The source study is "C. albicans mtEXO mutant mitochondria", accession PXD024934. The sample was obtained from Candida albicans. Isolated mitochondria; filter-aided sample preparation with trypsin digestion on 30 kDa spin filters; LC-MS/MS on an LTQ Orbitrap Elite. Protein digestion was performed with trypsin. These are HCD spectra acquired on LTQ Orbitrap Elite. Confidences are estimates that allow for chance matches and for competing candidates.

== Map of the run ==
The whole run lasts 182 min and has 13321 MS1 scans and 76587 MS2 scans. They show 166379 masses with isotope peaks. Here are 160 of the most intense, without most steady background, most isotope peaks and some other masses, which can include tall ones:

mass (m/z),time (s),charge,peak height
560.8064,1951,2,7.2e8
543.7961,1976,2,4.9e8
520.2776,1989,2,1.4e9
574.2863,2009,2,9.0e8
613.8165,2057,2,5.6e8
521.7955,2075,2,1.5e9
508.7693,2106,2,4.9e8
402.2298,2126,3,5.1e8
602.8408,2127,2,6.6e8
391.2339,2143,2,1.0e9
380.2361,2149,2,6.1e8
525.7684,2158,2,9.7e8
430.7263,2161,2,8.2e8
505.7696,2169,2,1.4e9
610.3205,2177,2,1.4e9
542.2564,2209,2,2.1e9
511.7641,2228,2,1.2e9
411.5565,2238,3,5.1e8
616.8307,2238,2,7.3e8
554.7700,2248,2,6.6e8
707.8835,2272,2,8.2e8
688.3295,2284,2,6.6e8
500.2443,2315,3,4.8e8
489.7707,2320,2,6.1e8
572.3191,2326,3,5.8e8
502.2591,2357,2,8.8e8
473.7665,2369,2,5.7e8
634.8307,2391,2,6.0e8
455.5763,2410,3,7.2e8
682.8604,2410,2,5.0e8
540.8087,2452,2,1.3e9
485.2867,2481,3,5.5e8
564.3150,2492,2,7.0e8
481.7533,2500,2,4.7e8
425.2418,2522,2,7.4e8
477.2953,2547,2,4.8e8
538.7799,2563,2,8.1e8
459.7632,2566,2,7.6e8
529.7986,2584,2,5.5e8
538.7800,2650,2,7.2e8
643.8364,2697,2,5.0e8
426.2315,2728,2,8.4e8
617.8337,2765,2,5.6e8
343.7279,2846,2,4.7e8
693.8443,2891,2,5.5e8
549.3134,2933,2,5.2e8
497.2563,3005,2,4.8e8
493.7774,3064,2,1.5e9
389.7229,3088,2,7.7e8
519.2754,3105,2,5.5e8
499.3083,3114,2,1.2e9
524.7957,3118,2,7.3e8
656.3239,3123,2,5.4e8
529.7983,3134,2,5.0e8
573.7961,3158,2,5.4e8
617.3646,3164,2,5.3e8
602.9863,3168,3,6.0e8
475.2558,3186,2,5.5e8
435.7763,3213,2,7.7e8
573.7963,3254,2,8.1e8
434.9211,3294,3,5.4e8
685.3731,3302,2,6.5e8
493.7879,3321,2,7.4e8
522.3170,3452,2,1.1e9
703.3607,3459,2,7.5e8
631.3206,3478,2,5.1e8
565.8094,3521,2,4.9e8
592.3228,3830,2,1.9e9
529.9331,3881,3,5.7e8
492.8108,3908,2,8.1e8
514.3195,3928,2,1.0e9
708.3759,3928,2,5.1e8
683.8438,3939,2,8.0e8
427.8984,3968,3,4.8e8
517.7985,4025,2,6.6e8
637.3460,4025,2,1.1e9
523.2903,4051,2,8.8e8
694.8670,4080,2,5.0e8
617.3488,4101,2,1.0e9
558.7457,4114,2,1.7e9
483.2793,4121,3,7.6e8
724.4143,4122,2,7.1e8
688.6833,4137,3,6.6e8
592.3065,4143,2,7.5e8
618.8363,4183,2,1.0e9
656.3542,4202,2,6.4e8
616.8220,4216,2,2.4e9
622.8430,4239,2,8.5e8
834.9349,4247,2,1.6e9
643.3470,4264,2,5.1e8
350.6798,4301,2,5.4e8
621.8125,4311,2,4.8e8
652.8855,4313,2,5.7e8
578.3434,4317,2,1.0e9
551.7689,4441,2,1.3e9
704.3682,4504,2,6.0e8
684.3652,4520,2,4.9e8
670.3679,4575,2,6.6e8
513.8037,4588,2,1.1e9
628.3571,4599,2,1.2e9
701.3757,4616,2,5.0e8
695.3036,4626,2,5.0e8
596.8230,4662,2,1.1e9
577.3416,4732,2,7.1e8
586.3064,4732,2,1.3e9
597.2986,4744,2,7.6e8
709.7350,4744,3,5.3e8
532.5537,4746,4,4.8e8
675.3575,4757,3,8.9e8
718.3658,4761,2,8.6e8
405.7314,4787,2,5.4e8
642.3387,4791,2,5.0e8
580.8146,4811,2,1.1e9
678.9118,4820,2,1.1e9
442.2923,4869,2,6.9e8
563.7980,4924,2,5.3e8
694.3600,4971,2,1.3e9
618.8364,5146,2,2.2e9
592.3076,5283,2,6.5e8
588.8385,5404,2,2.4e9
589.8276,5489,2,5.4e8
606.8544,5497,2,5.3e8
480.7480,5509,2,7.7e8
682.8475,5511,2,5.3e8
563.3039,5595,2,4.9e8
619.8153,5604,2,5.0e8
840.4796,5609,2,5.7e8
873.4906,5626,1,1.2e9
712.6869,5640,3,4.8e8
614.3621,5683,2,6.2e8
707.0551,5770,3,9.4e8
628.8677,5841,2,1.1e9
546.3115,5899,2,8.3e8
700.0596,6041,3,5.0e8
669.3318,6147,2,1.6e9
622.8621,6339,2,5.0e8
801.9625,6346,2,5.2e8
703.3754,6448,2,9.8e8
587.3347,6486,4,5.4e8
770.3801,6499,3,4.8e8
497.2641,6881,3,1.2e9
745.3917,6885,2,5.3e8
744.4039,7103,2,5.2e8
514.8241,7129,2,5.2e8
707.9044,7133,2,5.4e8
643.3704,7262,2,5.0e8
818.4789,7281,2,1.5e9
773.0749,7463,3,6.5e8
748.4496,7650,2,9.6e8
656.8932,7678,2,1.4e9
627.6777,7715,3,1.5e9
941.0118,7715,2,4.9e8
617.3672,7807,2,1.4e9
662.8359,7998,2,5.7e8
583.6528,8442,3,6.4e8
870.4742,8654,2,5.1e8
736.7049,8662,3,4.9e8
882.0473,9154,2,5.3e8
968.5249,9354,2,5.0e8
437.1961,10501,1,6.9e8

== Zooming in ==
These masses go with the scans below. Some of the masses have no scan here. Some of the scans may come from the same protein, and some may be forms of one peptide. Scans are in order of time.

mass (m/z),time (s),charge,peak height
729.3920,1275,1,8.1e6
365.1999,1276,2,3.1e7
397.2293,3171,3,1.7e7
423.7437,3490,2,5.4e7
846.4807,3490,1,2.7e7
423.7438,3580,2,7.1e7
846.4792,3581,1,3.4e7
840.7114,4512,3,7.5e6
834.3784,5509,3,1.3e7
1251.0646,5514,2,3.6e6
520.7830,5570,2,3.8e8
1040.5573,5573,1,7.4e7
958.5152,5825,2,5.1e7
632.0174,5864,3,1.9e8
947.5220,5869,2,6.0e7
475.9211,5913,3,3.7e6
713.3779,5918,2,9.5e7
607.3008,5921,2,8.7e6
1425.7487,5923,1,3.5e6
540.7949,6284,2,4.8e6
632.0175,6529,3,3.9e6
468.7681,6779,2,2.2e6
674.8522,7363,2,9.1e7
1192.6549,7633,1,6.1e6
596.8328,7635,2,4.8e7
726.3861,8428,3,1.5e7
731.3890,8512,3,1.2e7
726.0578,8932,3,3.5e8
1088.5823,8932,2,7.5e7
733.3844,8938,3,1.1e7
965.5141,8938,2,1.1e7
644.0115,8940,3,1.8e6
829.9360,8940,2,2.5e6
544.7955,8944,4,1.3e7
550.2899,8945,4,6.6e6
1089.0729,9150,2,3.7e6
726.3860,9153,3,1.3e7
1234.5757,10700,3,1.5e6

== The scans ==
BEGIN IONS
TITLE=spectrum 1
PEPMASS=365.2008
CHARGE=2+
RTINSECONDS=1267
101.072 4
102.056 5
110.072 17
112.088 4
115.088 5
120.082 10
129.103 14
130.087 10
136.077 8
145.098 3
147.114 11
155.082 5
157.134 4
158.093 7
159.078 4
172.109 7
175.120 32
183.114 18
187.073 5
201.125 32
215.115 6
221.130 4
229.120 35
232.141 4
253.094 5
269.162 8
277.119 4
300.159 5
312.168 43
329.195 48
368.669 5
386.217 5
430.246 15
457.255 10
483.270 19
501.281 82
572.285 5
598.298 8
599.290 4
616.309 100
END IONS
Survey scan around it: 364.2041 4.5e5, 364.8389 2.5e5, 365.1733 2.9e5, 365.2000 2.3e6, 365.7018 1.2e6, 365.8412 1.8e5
Annotated peaks:
  175.120 y(1)
  232.141 y(2)
  329.195 y(3)
  430.246 y(4)
  501.281 y(5)
  616.309 y(6)
  229.120 b(2)
  300.159 b(3)
  158.093 y(1)-NH3
  215.115 y(2)-NH3
  312.168 y(3)-NH3
  483.270 y(5)-H2O
  598.298 y(6)-H2O
  201.125 a(2)
  155.082 int PG
  159.078 int DA-CO
  187.073 int DA
  112.088 immonium R-NH3
Interpretation: IDATPGR (0.99)
Source protein: Cytochrome c oxidase subunit 2 (COX2, Q9B8D8)

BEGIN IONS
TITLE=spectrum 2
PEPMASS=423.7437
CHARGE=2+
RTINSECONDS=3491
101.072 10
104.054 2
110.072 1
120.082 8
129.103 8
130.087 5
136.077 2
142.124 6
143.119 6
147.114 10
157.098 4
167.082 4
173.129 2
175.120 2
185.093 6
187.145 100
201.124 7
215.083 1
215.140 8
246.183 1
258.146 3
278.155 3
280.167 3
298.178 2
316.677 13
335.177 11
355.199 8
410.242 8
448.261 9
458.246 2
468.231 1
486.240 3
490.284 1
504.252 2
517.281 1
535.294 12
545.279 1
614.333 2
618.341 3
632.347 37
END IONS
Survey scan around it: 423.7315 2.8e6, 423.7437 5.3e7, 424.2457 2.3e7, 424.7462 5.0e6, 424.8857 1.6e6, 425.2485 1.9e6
Annotated peaks:
  147.114 y(1)
  278.155 y(2)
  335.177 y(3)
  448.261 y(4)
  535.294 y(5)
  632.347 y(6)
  316.677 y(6)^2
  215.140 b(2)
  129.103 y(1)-H2O
  130.087 y(1)-NH3
  517.281 y(5)-H2O
  614.333 y(6)-H2O
  187.145 a(2)
  157.098 int PS-CO
  167.082 int PS-H2O
  173.129 int SL-CO
  185.093 int PS
  201.124 int SL
  258.146 int SLG
  280.167 int IPS-H2O
  298.178 int IPS
  355.199 int PSLG
  486.240 int PSLGM
  104.054 immonium M
Interpretation: TIPSLGMK (0.99)
Source protein: Cytochrome c oxidase subunit 2 (COX2, Q9B8D8)

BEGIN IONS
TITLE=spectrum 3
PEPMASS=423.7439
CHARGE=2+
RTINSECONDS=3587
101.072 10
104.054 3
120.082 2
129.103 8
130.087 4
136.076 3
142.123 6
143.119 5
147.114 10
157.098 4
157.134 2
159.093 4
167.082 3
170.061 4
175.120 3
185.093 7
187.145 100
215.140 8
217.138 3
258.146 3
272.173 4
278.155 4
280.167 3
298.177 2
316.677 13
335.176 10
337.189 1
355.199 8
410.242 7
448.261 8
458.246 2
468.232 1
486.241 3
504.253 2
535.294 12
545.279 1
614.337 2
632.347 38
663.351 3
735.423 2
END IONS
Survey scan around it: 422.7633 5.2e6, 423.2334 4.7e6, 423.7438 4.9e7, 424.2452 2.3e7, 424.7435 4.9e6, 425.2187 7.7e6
The same precursor as scan 2, but 2 min later. Recurring here: scan 2's b(2), y(1), y(2), y(3), y(4), y(5), y(6) and y(6)^2.
Annotated peaks:
  147.114 y(1)
  278.155 y(2)
  335.176 y(3)
  448.261 y(4)
  535.294 y(5)
  632.347 y(6)
  316.677 y(6)^2
  215.140 b(2)
  129.103 y(1)-H2O
  130.087 y(1)-NH3
  614.337 y(6)-H2O
  187.145 a(2)
  157.098 int PS-CO
  167.082 int PS-H2O
  185.093 int PS
  258.146 int SLG
  280.167 int IPS-H2O
  298.177 int IPS
  355.199 int PSLG
  486.241 int PSLGM
  104.054 immonium M
Interpretation: TIPSLGMK (0.99)
Source protein: Cytochrome c oxidase subunit 2 (COX2, Q9B8D8)

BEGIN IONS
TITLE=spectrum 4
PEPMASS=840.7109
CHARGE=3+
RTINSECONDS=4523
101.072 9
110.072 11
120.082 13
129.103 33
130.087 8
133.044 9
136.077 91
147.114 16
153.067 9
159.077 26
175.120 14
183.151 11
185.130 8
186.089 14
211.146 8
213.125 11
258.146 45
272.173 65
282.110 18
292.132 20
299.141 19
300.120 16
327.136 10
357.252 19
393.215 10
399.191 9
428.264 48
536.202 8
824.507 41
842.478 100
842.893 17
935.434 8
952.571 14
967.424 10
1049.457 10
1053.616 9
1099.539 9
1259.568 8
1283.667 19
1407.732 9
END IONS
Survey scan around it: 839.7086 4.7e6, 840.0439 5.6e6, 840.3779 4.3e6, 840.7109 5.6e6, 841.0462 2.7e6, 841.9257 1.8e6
Annotated peaks:
  147.114 y(1)
  357.252 y(3)
  1099.539 y(10)
  1259.568 y(11)
  967.424 y(17)^2
  159.077 b(2)
  258.146 b(3)
  129.103 y(1)-H2O
  130.087 y(1)-NH3
  935.434 y(17)-CH4SO^2
  101.072 immonium Q
  110.072 immonium H
  133.044 immonium C(cam)
  136.077 immonium Y
Interpretation: TGVYYGQC[+57.0215]SELC[+57.0215]GVNHGM[+15.9949]MPIK at M+3 (0.50); or TGVYYGQC[+57.0215]SELC[+57.0215]GVNHGMM[+15.9949]PIK at M+3 (0.35)
Source protein: Cytochrome c oxidase subunit 2 (COX2, Q9B8D8)

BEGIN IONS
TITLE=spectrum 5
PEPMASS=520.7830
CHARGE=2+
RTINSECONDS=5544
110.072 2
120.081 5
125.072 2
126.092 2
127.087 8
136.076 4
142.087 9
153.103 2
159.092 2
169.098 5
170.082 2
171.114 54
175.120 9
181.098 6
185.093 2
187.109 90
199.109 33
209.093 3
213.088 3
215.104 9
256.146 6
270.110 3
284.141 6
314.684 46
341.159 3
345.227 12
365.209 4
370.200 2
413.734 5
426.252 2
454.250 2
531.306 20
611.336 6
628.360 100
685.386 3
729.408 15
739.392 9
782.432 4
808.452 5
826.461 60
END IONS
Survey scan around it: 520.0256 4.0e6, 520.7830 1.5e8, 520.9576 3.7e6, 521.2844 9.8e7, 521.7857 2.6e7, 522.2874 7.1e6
Annotated peaks:
  175.120 y(1)
  345.227 y(3)
  531.306 y(4)
  628.360 y(5)
  314.684 y(5)^2
  729.408 y(6)
  365.209 y(6)^2
  826.461 y(7)
  413.734 y(7)^2
  215.104 b(2)
  611.336 y(5)-NH3
  808.452 y(7)-H2O
  187.109 a(2)
  171.114 int GI
  181.098 int PT-H2O
  199.109 int PT
  256.146 int PW-CO
  284.141 int PW
  454.250 int PWGI
  159.092 immonium W
Interpretation: DVPTPWGIR (0.99)
Source protein: Cytochrome c oxidase subunit 2 (COX2, Q9B8D8)

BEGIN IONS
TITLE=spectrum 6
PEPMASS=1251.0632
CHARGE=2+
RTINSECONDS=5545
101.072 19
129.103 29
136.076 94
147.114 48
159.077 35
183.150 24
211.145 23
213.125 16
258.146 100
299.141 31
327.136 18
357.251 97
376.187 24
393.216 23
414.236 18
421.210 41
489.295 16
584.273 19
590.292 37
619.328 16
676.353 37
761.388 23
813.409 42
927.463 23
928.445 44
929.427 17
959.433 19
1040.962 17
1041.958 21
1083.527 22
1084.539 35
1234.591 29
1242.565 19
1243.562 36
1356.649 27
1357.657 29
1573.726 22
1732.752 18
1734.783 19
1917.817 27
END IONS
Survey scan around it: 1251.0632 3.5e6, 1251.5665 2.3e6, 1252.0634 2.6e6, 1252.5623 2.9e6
Annotated peaks:
  147.114 y(1)
  357.251 y(3)
  619.328 y(5)
  676.353 y(6)
  813.409 y(7)
  927.463 y(8)
  1083.527 y(10)
  1243.562 y(11)
  1356.649 y(12)
  1732.752 y(15)
  1917.817 y(17)
  959.433 y(17)^2
  1040.962 y(18)^2
  159.077 b(2)
  258.146 b(3)
  421.210 b(4)
  584.273 b(5)
  129.103 y(1)-H2O
  393.216 a(4)
  1242.565 precursor-NH3^2
  183.150 int PI-CO
  211.145 int PI
  299.141 int YY-CO
  327.136 int YY
  101.072 immonium Q
  136.076 immonium Y
  1357.657 y(12) iso1
Interpretation: TGVYYGQC[+57.0215]SELC[+57.0215]GVNHGMMPIK (0.99)
Source protein: Cytochrome c oxidase subunit 2 (COX2, Q9B8D8)

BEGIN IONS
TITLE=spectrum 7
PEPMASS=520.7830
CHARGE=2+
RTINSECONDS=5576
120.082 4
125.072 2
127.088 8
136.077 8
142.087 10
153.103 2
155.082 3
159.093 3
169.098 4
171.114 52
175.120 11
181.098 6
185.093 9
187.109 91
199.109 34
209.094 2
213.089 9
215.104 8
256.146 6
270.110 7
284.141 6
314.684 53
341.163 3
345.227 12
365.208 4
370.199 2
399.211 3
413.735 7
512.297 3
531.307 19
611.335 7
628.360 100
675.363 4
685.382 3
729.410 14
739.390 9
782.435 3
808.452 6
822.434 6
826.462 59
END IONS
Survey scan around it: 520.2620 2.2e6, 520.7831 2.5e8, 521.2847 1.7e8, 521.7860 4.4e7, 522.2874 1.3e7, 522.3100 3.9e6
The same precursor as scan 5. Recurring here: that scan's y(3), y(4), y(5), y(5)^2, y(6), y(6)^2, y(7) and y(7)^2.
Annotated peaks:
  175.120 y(1)
  345.227 y(3)
  531.307 y(4)
  628.360 y(5)
  314.684 y(5)^2
  729.410 y(6)
  365.208 y(6)^2
  826.462 y(7)
  413.735 y(7)^2
  215.104 b(2)
  611.335 y(5)-NH3
  808.452 y(7)-H2O
  187.109 a(2)
  171.114 int GI
  181.098 int PT-H2O
  199.109 int PT
  256.146 int PW-CO
  284.141 int PW
  341.163 int PWG
  159.093 immonium W
Interpretation: DVPTPWGIR (0.99)
Source protein: Cytochrome c oxidase subunit 2 (COX2, Q9B8D8)

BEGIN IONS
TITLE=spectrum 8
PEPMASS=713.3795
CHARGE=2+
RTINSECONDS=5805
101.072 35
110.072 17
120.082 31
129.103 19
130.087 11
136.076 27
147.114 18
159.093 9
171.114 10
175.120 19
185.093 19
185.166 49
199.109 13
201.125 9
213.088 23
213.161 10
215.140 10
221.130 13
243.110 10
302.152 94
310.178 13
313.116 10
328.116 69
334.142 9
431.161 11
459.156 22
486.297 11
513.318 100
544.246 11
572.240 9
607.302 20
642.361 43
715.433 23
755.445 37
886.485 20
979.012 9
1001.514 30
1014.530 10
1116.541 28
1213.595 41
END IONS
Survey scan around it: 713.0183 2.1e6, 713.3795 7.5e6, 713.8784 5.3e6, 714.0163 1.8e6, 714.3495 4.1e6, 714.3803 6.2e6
Annotated peaks:
  175.120 y(1)
  513.318 y(5)
  642.361 y(6)
  755.445 y(7)
  886.485 y(8)
  1001.514 y(9)
  1116.541 y(10)
  1213.595 y(11)
  607.302 y(11)^2
  213.161 b(2)
  185.166 a(2)
  185.093 int PD-CO
  213.088 int PD
  328.116 int PDD
  459.156 int PDDM
  572.240 int PDDML
Interpretation: VIPDDMLEPGALR (0.99)
Source protein: Cytochrome c oxidase subunit 2 (COX2, Q9B8D8)

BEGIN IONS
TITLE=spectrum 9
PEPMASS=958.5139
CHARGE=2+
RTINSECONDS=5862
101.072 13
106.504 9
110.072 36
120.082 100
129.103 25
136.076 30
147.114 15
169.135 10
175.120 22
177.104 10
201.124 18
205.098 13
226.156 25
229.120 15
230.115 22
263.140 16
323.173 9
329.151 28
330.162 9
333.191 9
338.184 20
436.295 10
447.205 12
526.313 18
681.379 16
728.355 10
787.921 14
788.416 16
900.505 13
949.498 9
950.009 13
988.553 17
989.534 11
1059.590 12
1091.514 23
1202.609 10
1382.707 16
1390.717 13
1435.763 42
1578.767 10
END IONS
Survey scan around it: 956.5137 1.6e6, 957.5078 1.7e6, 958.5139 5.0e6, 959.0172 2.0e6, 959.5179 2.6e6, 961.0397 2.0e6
Annotated peaks: nothing assigned
Interpretation: none found

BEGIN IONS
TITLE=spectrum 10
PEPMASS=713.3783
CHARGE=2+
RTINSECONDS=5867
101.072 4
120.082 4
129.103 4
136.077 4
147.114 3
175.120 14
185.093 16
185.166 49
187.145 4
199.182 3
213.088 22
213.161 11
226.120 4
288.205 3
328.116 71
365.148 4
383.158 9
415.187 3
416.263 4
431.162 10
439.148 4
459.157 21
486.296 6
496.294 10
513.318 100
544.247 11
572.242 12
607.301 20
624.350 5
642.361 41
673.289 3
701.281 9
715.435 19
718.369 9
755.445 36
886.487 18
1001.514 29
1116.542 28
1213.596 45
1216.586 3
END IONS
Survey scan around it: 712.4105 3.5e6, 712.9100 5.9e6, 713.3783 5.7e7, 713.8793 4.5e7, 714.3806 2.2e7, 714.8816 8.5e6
Same precursor as scan 8. Recurring here: scan 8's y(5), y(6), y(7), y(8), y(9), y(10), y(11) and y(11)^2.
Annotated peaks:
  175.120 y(1)
  288.205 y(2)
  416.263 y(4)
  513.318 y(5)
  642.361 y(6)
  755.445 y(7)
  886.487 y(8)
  1001.514 y(9)
  1116.542 y(10)
  1213.596 y(11)
  607.301 y(11)^2
  213.161 b(2)
  496.294 y(5)-NH3
  624.350 y(6)-H2O
  185.166 a(2)
  185.093 int PD-CO
  213.088 int PD
  226.120 int PGA
  328.116 int PDD
  459.157 int PDDM
  572.242 int PDDML
  701.281 int PDDMLE
Interpretation: VIPDDMLEPGALR (0.99)
Source protein: Cytochrome c oxidase subunit 2 (COX2, Q9B8D8)

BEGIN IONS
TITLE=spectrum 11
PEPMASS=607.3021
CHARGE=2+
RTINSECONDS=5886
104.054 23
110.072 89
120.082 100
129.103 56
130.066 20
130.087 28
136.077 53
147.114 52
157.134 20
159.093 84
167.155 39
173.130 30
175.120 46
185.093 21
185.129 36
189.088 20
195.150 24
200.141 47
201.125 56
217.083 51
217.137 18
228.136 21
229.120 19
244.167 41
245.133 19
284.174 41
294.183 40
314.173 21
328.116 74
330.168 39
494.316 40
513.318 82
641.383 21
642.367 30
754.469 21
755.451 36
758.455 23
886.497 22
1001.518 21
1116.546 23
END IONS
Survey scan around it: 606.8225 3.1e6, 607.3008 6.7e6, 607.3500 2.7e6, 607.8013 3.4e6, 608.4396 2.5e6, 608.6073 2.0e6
Compared with scan 10, this peptide measures about 212.15 Da lighter. Recurring here: scan 10's y(1), y(5), y(6), y(7), y(8), y(9) and y(10).
Annotated peaks:
  175.120 y(1)
  513.318 y(5)
  642.367 y(6)
  755.451 y(7)
  886.497 y(8)
  1001.518 y(9)
  1116.546 y(10)
  328.116 b(3)
  185.093 a(2)
  104.054 immonium M
Interpretation: PDDMLEPGALR (0.99)
Source protein: Cytochrome c oxidase subunit 2 (COX2, Q9B8D8)

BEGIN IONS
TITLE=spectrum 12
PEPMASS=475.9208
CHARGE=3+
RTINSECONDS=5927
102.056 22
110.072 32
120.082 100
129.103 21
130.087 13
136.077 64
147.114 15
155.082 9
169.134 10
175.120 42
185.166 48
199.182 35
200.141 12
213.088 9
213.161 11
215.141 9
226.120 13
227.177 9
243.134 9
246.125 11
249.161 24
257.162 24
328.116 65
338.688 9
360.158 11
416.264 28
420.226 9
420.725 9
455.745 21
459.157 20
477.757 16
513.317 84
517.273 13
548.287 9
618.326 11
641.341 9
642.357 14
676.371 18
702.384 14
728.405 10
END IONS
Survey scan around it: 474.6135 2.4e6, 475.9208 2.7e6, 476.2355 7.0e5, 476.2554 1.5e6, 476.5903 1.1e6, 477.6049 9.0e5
The same neutral mass as scan 10, at another charge. Recurring here: scan 10's b(2), y(1), y(4), y(5) and y(6).
Annotated peaks:
  175.120 y(1)
  416.264 y(4)
  513.317 y(5)
  257.162 y(5)^2
  642.357 y(6)
  213.161 b(2)
  185.166 a(2)
  226.120 int PGA
  328.116 int PDD
  360.158 int DML
  459.157 int PDDM
  102.056 immonium E
Interpretation: VIPDDMLEPGALR (0.90)
Source protein: Cytochrome c oxidase subunit 2 (COX2, Q9B8D8)

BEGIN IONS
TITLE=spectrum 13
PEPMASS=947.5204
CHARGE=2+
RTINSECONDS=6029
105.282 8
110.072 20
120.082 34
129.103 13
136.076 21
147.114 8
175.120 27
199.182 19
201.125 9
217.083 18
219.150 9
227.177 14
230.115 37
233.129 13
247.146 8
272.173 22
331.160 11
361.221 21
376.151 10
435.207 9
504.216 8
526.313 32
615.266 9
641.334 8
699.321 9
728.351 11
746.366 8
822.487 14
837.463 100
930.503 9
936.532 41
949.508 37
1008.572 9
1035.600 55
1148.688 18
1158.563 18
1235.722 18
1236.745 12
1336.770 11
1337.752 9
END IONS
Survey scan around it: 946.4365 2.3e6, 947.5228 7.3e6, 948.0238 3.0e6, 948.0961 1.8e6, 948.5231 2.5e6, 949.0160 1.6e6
Annotated peaks:
  175.120 y(1)
  526.313 y(4)
  837.463 y(7)
  936.532 y(8)
  1035.600 y(9)
  1148.688 y(10)
  1235.722 y(11)
  1336.770 y(12)
  227.177 b(2)
  746.366 b(7)
  728.351 b(7)-H2O
  199.182 a(2)
  201.125 int SI
  217.083 int DT
  110.072 immonium H
Interpretation: LLDTDTSIVVPVDTHIR (0.99)
Source protein: Cytochrome c oxidase subunit 2 (COX2, Q9B8D8)

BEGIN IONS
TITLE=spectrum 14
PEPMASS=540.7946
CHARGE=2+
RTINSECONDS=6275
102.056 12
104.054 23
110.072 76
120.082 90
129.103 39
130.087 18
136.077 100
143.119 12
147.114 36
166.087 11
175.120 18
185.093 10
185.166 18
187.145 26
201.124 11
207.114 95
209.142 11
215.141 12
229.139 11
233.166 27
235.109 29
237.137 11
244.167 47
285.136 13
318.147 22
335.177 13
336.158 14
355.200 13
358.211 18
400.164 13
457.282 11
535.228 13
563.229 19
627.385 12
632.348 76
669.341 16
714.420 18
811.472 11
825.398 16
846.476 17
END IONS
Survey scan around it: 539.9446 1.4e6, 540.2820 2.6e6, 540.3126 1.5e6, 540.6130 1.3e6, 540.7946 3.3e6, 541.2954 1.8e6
Compared with scan 3, the neutral mass is about 234.10 Da heavier. The peaks in common include that scan's y(1), y(3) and y(6).
Annotated peaks:
  147.114 y(1)
  335.177 y(3)
  632.348 y(6)
  846.476 y(8)
  235.109 b(2)
  336.158 b(3)
  129.103 y(1)-H2O
  130.087 y(1)-NH3
  318.147 b(3)-H2O
  207.114 a(2)
  185.093 int PS
  187.145 int TI-CO
  201.124 int SL
  215.141 int TI
  355.200 int PSLG
  104.054 immonium M
  120.082 immonium F
Interpretation: SFTIPSLGMK (0.99)
Source protein: Cytochrome c oxidase subunit 2 (COX2, Q9B8D8)

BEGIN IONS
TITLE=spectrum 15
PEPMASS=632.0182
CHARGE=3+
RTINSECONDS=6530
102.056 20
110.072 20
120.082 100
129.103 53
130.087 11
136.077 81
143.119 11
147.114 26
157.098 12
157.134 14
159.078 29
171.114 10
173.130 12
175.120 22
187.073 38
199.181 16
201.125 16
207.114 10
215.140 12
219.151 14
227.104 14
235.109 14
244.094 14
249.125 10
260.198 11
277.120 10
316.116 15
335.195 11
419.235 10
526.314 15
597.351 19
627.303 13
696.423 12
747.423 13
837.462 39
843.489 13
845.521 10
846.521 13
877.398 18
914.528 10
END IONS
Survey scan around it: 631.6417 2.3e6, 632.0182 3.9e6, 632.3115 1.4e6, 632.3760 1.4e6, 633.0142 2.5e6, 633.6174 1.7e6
The same neutral mass as scan 13, at another charge, but 8 min later. Recurring here: that scan's y(1), y(4) and y(7).
Annotated peaks:
  175.120 y(1)
  526.314 y(4)
  837.462 y(7)
  419.235 y(7)^2
  199.181 a(2)
  110.072 immonium H
Interpretation: LLDTDTSIVVPVDTHIR (0.60)
Source protein: Cytochrome c oxidase subunit 2 (COX2, Q9B8D8), if the peptide is right

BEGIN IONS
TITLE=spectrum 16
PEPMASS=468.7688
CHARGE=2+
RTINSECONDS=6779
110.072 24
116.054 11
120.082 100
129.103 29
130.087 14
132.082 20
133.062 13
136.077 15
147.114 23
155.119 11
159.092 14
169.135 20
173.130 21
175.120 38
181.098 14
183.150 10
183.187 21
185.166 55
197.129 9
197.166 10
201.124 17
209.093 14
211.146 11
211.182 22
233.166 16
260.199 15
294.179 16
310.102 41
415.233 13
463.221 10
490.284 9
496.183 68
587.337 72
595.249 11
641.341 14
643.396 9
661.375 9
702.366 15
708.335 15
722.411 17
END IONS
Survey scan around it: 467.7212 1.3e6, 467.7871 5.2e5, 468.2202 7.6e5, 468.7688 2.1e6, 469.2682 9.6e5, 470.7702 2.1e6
Annotated peaks:
  175.120 y(1)
  641.341 y(5)
  197.129 b(2)
  169.135 a(2)
  110.072 immonium H
Interpretation: VPVDTHIR (0.35)
Source protein: Cytochrome c oxidase subunit 2 (COX2, Q9B8D8), if the peptide is right

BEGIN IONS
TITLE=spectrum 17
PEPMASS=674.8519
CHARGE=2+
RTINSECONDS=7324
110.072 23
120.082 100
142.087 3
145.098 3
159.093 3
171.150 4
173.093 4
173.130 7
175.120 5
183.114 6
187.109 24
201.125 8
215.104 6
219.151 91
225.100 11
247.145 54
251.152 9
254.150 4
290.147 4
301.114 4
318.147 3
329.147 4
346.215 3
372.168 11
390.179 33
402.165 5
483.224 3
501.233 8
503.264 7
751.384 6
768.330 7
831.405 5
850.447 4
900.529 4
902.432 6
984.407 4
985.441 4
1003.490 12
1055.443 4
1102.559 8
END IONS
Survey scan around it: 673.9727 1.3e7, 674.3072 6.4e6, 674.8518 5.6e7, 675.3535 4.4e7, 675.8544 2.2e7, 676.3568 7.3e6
Annotated peaks:
  390.179 y(3)
  503.264 y(4)
  831.405 y(7)
  1003.490 y(9)
  1102.559 y(10)
  247.145 b(2)
  346.215 b(3)
  372.168 y(3)-H2O
  219.151 a(2)
  145.098 int TA-CO
  173.093 int TA
  173.130 int VT-CO
  183.114 int VT-H2O
  187.109 int DV-CO
  201.125 int VT
  215.104 int DV
  225.100 int HS
  251.152 int IH
  301.114 int AND
  329.147 int NDV
  402.165 int TAND
  110.072 immonium H
  120.082 immonium F
Interpretation: FVVTANDVIHSF (0.99)
Source protein: Cytochrome c oxidase subunit 2 (COX2, Q9B8D8)

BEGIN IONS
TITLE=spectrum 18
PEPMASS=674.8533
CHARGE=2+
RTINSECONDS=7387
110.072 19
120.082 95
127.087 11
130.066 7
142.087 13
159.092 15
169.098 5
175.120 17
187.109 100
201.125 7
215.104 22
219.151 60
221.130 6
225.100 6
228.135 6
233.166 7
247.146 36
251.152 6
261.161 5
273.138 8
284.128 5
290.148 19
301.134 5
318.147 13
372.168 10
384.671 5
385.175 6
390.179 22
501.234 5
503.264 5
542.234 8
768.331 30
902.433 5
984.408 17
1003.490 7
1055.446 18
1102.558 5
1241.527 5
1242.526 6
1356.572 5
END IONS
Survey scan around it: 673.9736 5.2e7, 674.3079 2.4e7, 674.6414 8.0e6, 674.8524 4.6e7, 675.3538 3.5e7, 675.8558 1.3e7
Same precursor as scan 17. The peaks in common include scan 17's b(2), y(3), y(4), y(9) and y(10).
Annotated peaks:
  390.179 y(3)
  503.264 y(4)
  1003.490 y(9)
  1102.558 y(10)
  247.146 b(2)
  372.168 y(3)-H2O
  219.151 a(2)
  187.109 int DV-CO
  201.125 int VT
  215.104 int DV
  225.100 int HS
  251.152 int IH
  110.072 immonium H
  120.082 immonium F
Interpretation: FVVTANDVIHSF (0.90)
Source protein: Cytochrome c oxidase subunit 2 (COX2, Q9B8D8)

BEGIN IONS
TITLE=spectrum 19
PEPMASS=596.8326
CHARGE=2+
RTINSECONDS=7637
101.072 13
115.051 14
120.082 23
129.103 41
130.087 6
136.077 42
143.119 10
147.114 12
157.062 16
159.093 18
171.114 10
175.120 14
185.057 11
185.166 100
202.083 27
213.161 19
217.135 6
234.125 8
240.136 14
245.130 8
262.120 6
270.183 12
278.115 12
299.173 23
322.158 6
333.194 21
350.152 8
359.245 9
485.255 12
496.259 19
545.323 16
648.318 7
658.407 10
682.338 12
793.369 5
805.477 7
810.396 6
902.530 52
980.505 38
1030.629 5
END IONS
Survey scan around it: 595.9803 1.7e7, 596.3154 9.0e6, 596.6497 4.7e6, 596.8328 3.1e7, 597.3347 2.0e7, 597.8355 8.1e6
Annotated peaks:
  147.114 y(1)
  333.194 y(2)
  496.259 y(3)
  682.338 y(4)
  810.396 y(5)
  980.505 y(7)
  213.161 b(2)
  270.183 b(3)
  129.103 y(1)-H2O
  130.087 y(1)-NH3
  793.369 y(5)-NH3
  185.166 a(2)
  143.119 int IG-CO
  171.114 int IG
  299.173 int GLQ
  322.158 int WY-CO
  350.152 int WY
  485.255 int GLQW
  101.072 immonium Q
  136.077 immonium Y
  159.093 immonium W
Interpretation: VIGLQWYWK (0.99)
Source protein: Cytochrome c oxidase subunit 2 (COX2, Q9B8D8)

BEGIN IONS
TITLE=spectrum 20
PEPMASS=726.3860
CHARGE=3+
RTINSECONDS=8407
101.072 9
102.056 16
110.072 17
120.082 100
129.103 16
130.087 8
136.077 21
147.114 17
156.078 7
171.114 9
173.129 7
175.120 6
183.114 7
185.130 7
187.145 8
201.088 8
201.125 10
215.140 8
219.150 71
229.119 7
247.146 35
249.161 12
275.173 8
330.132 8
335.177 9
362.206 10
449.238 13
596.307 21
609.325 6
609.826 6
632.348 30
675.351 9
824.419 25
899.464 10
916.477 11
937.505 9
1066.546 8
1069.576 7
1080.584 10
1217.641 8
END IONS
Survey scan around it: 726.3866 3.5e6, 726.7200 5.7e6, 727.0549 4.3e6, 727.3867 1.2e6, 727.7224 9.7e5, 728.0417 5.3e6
Relative to scan 14, the neutral mass is about 1096.56 Da heavier. Shared peaks include scan 14's y(1), y(3) and y(6).
Annotated peaks:
  147.114 y(1)
  335.177 y(3)
  632.348 y(6)
  1080.584 y(10)
  1217.641 y(11)
  609.325 y(11)^2
  916.477 y(17)^2
  247.146 b(2)
  129.103 y(1)-H2O
  130.087 y(1)-NH3
  219.150 a(2)
  171.114 int LG
  173.129 int VT-CO
  183.114 int VT-H2O
  187.145 int TI-CO
  201.125 int VT
  215.140 int TI
  330.132 int N[+0.9840]DV
  110.072 immonium H
  120.082 immonium F
  609.826 y(11)^2 iso1
Interpretation: FVVTAN[+0.9840]DVIHSFTIPSLGMK (0.80)
Source protein: Cytochrome c oxidase subunit 2 (COX2, Q9B8D8), if the peptide is right

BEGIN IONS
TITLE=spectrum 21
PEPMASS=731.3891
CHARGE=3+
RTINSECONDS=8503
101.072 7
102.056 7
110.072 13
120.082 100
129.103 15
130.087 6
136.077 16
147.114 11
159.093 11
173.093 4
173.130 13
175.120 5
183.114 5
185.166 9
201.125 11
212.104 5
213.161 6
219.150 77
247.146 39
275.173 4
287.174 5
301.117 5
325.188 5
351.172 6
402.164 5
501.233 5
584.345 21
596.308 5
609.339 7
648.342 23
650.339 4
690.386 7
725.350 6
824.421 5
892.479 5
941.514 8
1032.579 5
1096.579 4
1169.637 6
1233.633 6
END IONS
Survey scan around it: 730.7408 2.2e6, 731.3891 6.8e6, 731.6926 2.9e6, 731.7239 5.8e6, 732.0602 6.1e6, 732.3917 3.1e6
Annotated peaks:
  147.114 y(1)
  351.172 y(3)
  648.342 y(6)
  1233.633 y(11)
  247.146 b(2)
  1096.579 b(10)
  129.103 y(1)-H2O
  130.087 y(1)-NH3
  287.174 y(3)-CH4SO
  584.345 y(6)-CH4SO
  1032.579 y(10)-CH4SO
  1169.637 y(11)-CH4SO
  941.514 b(9)-H2O
  219.150 a(2)
  173.093 int TA
  173.130 int VT-CO
  183.114 int VT-H2O
  185.166 int VI-CO
  201.125 int VT
  213.161 int VI
  301.117 int AND
  402.164 int TAND
  110.072 immonium H
  120.082 immonium F
Interpretation: FVVTANDVIHSFTIPSLGM[+15.9949]K (0.90)
Source protein: Cytochrome c oxidase subunit 2 (COX2, Q9B8D8)

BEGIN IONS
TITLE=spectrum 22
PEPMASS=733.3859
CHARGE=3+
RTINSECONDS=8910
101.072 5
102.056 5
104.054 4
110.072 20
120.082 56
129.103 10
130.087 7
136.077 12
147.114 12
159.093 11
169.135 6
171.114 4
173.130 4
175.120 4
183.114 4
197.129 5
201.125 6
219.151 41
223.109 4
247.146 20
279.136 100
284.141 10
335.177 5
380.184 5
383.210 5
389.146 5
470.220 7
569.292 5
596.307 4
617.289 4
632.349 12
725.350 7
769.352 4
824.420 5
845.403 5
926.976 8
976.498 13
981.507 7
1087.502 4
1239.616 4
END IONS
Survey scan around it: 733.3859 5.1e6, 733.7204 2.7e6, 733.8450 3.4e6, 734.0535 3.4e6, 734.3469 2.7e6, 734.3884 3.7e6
Annotated peaks:
  147.114 y(1)
  335.177 y(3)
  926.976 y(17)^2
  976.498 y(18)^2
  247.146 b(2)
  632.349 b(6)
  769.352 b(7)
  981.507 b(9)
  129.103 y(1)-H2O
  130.087 y(1)-NH3
  219.151 a(2)
  171.114 int LG
  173.130 int VT-CO
  183.114 int VT-H2O
  201.125 int VT
  104.054 immonium M
  110.072 immonium H
  120.082 immonium F
Interpretation: FVVTANDVIHSFTIPSLGMK, carrying a sodium ion in place of a proton (+21.982 Da) at an undetermined site (0.40)
Source protein: Cytochrome c oxidase subunit 2 (COX2, Q9B8D8), if the peptide is right

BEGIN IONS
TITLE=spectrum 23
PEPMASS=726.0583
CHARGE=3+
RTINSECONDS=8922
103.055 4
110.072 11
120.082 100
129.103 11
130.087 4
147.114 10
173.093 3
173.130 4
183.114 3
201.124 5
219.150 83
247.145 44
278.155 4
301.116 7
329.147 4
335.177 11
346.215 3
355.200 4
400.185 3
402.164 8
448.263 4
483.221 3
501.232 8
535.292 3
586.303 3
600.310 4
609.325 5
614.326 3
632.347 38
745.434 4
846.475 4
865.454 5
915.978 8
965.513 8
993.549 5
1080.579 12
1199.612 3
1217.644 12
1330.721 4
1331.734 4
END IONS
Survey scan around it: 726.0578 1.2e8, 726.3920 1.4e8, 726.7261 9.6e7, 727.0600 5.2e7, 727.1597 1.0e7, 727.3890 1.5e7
Against scan 21, the neutral mass is about 15.99 Da lighter. Shared peaks include that scan's b(2) and y(1). Shifted by that mass: that scan's y(3) to 335.177, y(11) to 1217.644.
Annotated peaks:
  147.114 y(1)
  278.155 y(2)
  335.177 y(3)
  448.263 y(4)
  535.292 y(5)
  745.434 y(7)
  846.475 y(8)
  993.549 y(9)
  1080.579 y(10)
  1217.644 y(11)
  609.325 y(11)^2
  1330.721 y(12)
  865.454 y(16)^2
  915.978 y(17)^2
  965.513 y(18)^2
  247.145 b(2)
  346.215 b(3)
  632.347 b(6)
  129.103 y(1)-H2O
  130.087 y(1)-NH3
  614.326 b(6)-H2O
  219.150 a(2)
  173.093 int TA
  173.130 int VT-CO
  183.114 int VT-H2O
  201.124 int VT
  301.116 int AND
  329.147 int NDV
  355.200 int PSLG
  400.185 int ANDV
  402.164 int TAND
  110.072 immonium H
  120.082 immonium F
  1331.734 y(12) iso1
Interpretation: FVVTANDVIHSFTIPSLGMK (0.99)
Source protein: Cytochrome c oxidase subunit 2 (COX2, Q9B8D8)

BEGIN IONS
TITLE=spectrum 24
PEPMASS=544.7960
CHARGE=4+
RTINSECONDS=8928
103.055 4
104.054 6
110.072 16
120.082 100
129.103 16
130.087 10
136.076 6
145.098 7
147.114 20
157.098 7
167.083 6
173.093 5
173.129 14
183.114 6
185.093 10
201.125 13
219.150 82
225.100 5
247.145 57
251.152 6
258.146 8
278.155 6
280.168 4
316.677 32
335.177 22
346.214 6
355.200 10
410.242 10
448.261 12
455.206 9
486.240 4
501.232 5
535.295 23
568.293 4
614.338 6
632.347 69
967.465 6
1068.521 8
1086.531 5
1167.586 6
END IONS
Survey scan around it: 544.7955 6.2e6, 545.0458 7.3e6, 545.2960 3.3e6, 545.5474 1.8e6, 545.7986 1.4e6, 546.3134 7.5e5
The same neutral mass as scan 23, in a different charge state and at about the same time. Shared peaks include scan 23's b(2), b(3), b(6), y(1), y(2), y(3), y(4) and y(5).
Annotated peaks:
  147.114 y(1)
  278.155 y(2)
  335.177 y(3)
  448.261 y(4)
  535.295 y(5)
  316.677 y(6)^2
  247.145 b(2)
  346.214 b(3)
  632.347 b(6)
  129.103 y(1)-H2O
  130.087 y(1)-NH3
  614.338 b(6)-H2O
  219.150 a(2)
  145.098 int TA-CO
  157.098 int PS-CO
  167.083 int PS-H2O
  173.093 int TA
  173.129 int VT-CO
  183.114 int VT-H2O
  185.093 int PS
  201.125 int VT
  225.100 int HS
  251.152 int IH
  258.146 int SLG
  355.200 int PSLG
  486.240 int PSLGM
  104.054 immonium M
  110.072 immonium H
  120.082 immonium F
Interpretation: FVVTANDVIHSFTIPSLGMK (0.90)
Source protein: Cytochrome c oxidase subunit 2 (COX2, Q9B8D8)

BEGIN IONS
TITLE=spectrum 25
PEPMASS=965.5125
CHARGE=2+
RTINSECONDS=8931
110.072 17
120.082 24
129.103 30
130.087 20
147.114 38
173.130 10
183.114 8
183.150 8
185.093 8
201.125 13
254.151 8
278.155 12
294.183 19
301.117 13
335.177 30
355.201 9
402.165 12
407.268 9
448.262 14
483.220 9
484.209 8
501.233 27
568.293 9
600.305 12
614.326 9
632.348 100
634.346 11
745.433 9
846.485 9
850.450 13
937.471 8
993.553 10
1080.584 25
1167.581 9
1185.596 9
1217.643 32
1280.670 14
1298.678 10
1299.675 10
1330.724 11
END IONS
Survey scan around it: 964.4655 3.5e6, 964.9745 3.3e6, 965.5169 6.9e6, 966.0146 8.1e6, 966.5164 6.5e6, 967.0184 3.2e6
Compared with scan 23, the neutral mass is about 246.14 Da lighter. Shared peaks include scan 23's y(3), y(4), y(7), y(8), y(9), y(10), y(11) and y(12).
Annotated peaks:
  147.114 y(1)
  278.155 y(2)
  335.177 y(3)
  448.262 y(4)
  632.348 y(6)
  745.433 y(7)
  846.485 y(8)
  993.553 y(9)
  1080.584 y(10)
  1217.643 y(11)
  1330.724 y(12)
  201.125 b(2)
  501.233 b(5)
  600.305 b(6)
  850.450 b(8)
  937.471 b(9)
  1185.596 b(11)
  1298.678 b(12)
  129.103 y(1)-H2O
  130.087 y(1)-NH3
  183.114 b(2)-H2O
  254.151 b(3)-H2O
  483.220 b(5)-H2O
  484.209 b(5)-NH3
  1167.581 b(11)-H2O
  1280.670 b(12)-H2O
  173.130 a(2)
  185.093 int PS
  301.117 int AND
  355.201 int PSLG
  402.165 int TAND
  110.072 immonium H
  120.082 immonium F
  1299.675 b(12) iso1
Interpretation: VTANDVIHSFTIPSLGMK (0.99)
Source protein: Cytochrome c oxidase subunit 2 (COX2, Q9B8D8)

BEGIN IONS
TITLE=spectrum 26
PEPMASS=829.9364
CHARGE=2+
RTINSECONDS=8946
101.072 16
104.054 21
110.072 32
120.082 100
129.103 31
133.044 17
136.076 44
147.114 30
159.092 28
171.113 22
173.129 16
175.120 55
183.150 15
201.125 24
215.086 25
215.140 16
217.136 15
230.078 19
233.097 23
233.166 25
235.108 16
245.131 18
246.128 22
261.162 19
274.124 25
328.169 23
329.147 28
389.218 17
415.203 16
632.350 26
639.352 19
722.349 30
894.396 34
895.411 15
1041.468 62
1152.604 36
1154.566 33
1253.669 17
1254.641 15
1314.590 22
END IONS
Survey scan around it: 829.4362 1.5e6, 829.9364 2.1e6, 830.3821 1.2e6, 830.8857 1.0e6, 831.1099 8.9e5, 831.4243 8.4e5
Annotated peaks: nothing assigned
Interpretation: no peptide assigned

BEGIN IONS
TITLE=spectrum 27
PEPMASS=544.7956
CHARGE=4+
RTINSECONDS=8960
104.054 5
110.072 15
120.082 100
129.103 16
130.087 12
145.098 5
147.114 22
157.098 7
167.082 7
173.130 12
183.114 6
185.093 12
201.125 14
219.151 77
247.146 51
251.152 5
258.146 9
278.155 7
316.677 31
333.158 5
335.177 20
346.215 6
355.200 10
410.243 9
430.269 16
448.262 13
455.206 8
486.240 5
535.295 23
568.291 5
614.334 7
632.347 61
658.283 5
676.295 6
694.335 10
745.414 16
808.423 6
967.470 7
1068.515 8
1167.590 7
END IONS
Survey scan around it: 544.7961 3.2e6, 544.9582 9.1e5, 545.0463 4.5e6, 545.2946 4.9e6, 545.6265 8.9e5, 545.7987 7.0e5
The same neutral mass as scan 23, in a different charge state. Recurring here: that scan's b(2), b(3), b(6), y(1), y(2), y(3), y(4) and y(5).
Annotated peaks:
  147.114 y(1)
  278.155 y(2)
  335.177 y(3)
  448.262 y(4)
  535.295 y(5)
  316.677 y(6)^2
  247.146 b(2)
  346.215 b(3)
  632.347 b(6)
  129.103 y(1)-H2O
  130.087 y(1)-NH3
  614.334 b(6)-H2O
  219.151 a(2)
  157.098 int PS-CO
  167.082 int PS-H2O
  173.130 int VT-CO
  183.114 int VT-H2O
  185.093 int PS
  201.125 int VT
  251.152 int IH
  258.146 int SLG
  355.200 int PSLG
  486.240 int PSLGM
  104.054 immonium M
  110.072 immonium H
  120.082 immonium F
Interpretation: FVVTANDVIHSFTIPSLGMK (0.99)
Source protein: Cytochrome c oxidase subunit 2 (COX2, Q9B8D8)

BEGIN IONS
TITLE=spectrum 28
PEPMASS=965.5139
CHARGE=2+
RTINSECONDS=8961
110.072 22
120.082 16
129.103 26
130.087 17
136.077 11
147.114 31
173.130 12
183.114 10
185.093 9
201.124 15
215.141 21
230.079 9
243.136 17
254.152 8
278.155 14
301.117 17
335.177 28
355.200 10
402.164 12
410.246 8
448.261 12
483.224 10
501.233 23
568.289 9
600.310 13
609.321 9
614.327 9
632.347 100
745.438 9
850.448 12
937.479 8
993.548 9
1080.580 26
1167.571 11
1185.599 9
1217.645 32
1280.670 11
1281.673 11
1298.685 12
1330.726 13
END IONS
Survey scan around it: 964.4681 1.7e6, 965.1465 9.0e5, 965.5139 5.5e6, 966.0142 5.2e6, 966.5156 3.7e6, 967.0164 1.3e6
The same precursor as scan 25. Recurring here: scan 25's y(3), y(4), y(6), y(7), y(9), y(10), y(11) and y(12).
Annotated peaks:
  147.114 y(1)
  278.155 y(2)
  335.177 y(3)
  448.261 y(4)
  632.347 y(6)
  745.438 y(7)
  993.548 y(9)
  1080.580 y(10)
  1217.645 y(11)
  609.321 y(11)^2
  1330.726 y(12)
  201.124 b(2)
  501.233 b(5)
  850.448 b(8)
  937.479 b(9)
  1185.599 b(11)
  1298.685 b(12)
  129.103 y(1)-H2O
  130.087 y(1)-NH3
  183.114 b(2)-H2O
  254.152 b(3)-H2O
  483.224 b(5)-H2O
  1280.670 b(12)-H2O
  173.130 a(2)
  185.093 int PS
  215.141 int TI
  230.079 int ND
  301.117 int AND
  355.200 int PSLG
  402.164 int TAND
  110.072 immonium H
  120.082 immonium F
  1281.673 b(12)-H2O iso1
Interpretation: VTANDVIHSFTIPSLGMK (0.99)
Source protein: Cytochrome c oxidase subunit 2 (COX2, Q9B8D8)

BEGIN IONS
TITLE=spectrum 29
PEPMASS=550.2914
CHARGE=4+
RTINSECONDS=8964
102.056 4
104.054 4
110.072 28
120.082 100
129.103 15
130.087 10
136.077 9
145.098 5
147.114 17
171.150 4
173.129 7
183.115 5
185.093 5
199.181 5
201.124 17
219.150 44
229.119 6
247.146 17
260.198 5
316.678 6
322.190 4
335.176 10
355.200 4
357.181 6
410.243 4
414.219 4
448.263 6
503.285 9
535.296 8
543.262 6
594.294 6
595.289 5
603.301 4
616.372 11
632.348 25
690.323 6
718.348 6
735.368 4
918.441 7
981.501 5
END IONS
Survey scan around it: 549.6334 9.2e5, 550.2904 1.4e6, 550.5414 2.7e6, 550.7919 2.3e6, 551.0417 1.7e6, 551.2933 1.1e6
Annotated peaks:
  147.114 y(1)
  335.176 y(3)
  448.263 y(4)
  535.296 y(5)
  316.678 y(6)^2
  247.146 b(2)
  632.348 b(6)
  981.501 b(9)
  603.301 b(11)^2
  129.103 y(1)-H2O
  130.087 y(1)-NH3
  594.294 b(11)-H2O^2
  718.348 b(13)-H2O^2
  219.150 a(2)
  173.129 int VT-CO
  183.115 int VT-H2O
  185.093 int PS
  201.124 int VT
  355.200 int PSLG
  104.054 immonium M
  110.072 immonium H
  120.082 immonium F
Interpretation: FVVTANDVIHSFTIPSLGMK and a sodium ion in place of a proton (+21.982 Da), position not fixed by the fragments (0.40)
Source protein: Cytochrome c oxidase subunit 2 (COX2, Q9B8D8), if the peptide is right

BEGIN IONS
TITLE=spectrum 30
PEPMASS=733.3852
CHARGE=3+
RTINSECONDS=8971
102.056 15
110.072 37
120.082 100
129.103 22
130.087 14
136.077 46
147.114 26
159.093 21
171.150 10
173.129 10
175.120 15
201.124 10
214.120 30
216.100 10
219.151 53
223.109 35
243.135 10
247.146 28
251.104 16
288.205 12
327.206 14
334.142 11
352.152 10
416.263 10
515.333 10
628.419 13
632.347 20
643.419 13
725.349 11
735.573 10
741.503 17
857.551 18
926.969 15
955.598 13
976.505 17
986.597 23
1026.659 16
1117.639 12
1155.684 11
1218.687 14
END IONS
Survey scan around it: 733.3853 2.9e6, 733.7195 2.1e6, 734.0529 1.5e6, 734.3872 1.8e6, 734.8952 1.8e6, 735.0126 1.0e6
Annotated peaks:
  147.114 y(1)
  926.969 y(17)^2
  976.505 y(18)^2
  247.146 b(2)
  632.347 b(6)
  129.103 y(1)-H2O
  130.087 y(1)-NH3
  219.151 a(2)
  110.072 immonium H
  120.082 immonium F
Interpretation: FVVTANDVIHSFTIPSLGMK and a sodium ion in place of a proton (+21.982 Da), position not fixed by the fragments (0.40)
Source protein: Cytochrome c oxidase subunit 2 (COX2, Q9B8D8), if the peptide is right

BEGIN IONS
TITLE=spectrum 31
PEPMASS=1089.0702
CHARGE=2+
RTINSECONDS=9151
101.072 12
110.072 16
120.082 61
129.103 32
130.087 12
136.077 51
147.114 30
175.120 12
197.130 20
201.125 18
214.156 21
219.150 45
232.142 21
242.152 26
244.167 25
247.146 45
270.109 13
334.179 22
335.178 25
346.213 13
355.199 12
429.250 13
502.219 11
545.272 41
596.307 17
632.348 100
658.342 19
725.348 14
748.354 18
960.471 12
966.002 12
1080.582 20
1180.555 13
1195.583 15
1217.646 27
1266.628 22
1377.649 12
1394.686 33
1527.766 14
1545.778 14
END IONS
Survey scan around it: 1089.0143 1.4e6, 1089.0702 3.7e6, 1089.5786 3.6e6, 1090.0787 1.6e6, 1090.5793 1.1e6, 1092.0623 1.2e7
Compared with scan 24, the neutral mass is about 0.97 Da heavier. Shared peaks include that scan's b(2), b(3), y(1) and y(3).
Annotated peaks:
  147.114 y(1)
  335.178 y(3)
  632.348 y(6)
  1080.582 y(10)
  1217.646 y(11)
  966.002 y(18)^2
  247.146 b(2)
  346.213 b(3)
  748.354 b(7)
  1545.778 b(14)
  129.103 y(1)-H2O
  130.087 y(1)-NH3
  429.250 b(4)-H2O
  1527.766 b(14)-H2O
  219.150 a(2)
  201.125 int VT
  355.199 int PSLG
  110.072 immonium H
  120.082 immonium F
Interpretation: FVVTAN[+0.9840]DVIHSFTIPSLGMK (0.85)
Source protein: Cytochrome c oxidase subunit 2 (COX2, Q9B8D8)

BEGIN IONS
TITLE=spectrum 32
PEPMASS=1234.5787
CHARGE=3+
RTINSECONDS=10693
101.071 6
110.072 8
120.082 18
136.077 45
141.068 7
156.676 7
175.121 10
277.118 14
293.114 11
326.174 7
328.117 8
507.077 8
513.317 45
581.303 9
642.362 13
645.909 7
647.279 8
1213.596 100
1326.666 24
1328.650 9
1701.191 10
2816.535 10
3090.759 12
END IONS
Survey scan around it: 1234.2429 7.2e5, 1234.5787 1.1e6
Annotated peaks:
  175.121 y(1)
  513.317 y(5)
  642.362 y(6)
  1213.596 y(11)
  1326.666 y(12)
  293.114 b(2)
  277.118 int EF
  326.174 int IPD
  328.117 int PDD
  120.082 immonium F
  136.077 immonium Y
Interpretation: YEYSDFVDSIGETIEFESYVIPDDMLEPGALR at M+2 (0.60)
Source protein: Cytochrome c oxidase subunit 2 (COX2, Q9B8D8), if the peptide is right

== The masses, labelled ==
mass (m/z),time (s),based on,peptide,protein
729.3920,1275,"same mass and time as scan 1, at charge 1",IDATPGR,COX2
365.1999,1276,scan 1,IDATPGR,COX2
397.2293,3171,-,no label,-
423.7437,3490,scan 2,TIPSLGMK,COX2
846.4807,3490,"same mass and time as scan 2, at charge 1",TIPSLGMK,COX2
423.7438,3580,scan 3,TIPSLGMK,COX2
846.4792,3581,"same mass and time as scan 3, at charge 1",TIPSLGMK,COX2
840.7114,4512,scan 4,TGVYYGQC[+57.0215]SELC[+57.0215]GVNHGM[+15.9949]MPIK at M+3 (site uncertain),COX2
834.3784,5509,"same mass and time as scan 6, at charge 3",TGVYYGQC[+57.0215]SELC[+57.0215]GVNHGMMPIK,COX2
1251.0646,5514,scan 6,TGVYYGQC[+57.0215]SELC[+57.0215]GVNHGMMPIK,COX2
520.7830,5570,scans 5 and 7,DVPTPWGIR,COX2
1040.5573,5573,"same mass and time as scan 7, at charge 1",DVPTPWGIR,COX2
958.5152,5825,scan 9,no label,-
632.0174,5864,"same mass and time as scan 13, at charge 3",LLDTDTSIVVPVDTHIR,COX2
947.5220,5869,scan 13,LLDTDTSIVVPVDTHIR,COX2
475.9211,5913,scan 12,VIPDDMLEPGALR,COX2
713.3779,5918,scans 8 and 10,VIPDDMLEPGALR,COX2
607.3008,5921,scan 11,PDDMLEPGALR,COX2
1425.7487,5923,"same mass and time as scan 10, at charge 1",VIPDDMLEPGALR,COX2
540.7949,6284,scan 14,SFTIPSLGMK,COX2
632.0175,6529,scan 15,LLDTDTSIVVPVDTHIR (uncertain),"COX2, if the peptide is right"
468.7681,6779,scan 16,VPVDTHIR (only a guess),"COX2, if the peptide is right"
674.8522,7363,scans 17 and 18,FVVTANDVIHSF,COX2
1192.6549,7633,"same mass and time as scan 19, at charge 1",VIGLQWYWK,COX2
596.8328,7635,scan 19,VIGLQWYWK,COX2
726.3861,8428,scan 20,FVVTAN[+0.9840]DVIHSFTIPSLGMK (uncertain),"COX2, if the peptide is right"
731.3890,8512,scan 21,FVVTANDVIHSFTIPSLGM[+15.9949]K,COX2
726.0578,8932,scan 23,FVVTANDVIHSFTIPSLGMK,COX2
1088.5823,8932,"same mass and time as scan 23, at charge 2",FVVTANDVIHSFTIPSLGMK,COX2
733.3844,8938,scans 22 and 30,FVVTANDVIHSFTIPSLGMK + a sodium ion in place of a proton (+21.982 Da) (site open) (only a guess),"COX2, if the peptide is right"
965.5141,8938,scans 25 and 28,VTANDVIHSFTIPSLGMK,COX2
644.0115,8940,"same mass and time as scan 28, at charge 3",VTANDVIHSFTIPSLGMK,COX2
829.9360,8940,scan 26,no label,-
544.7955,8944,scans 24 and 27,FVVTANDVIHSFTIPSLGMK,COX2
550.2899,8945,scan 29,FVVTANDVIHSFTIPSLGMK + a sodium ion in place of a proton (+21.982 Da) (site open) (only a guess),"COX2, if the peptide is right"
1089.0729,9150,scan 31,FVVTAN[+0.9840]DVIHSFTIPSLGMK,COX2
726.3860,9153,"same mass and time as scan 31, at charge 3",FVVTAN[+0.9840]DVIHSFTIPSLGMK,COX2
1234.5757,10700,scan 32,YEYSDFVDSIGETIEFESYVIPDDMLEPGALR at M+2 (uncertain),"COX2, if the peptide is right"

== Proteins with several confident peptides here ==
- Scans 1, 2, 3, 4, 5, 6, 7, 8, 10, 11, 12, 13, 14, 17, 18, 19, 21, 23, 24, 25, 27, 28 and 31: 12 peptides of Cytochrome c oxidase subunit 2 (COX2, Q9B8D8). These scans cover residues 5-13, 108-116, 136-192 and 203-224 of its 262 residues. Scans 15, 16, 20, 22, 29, 30 and 32 may belong here too.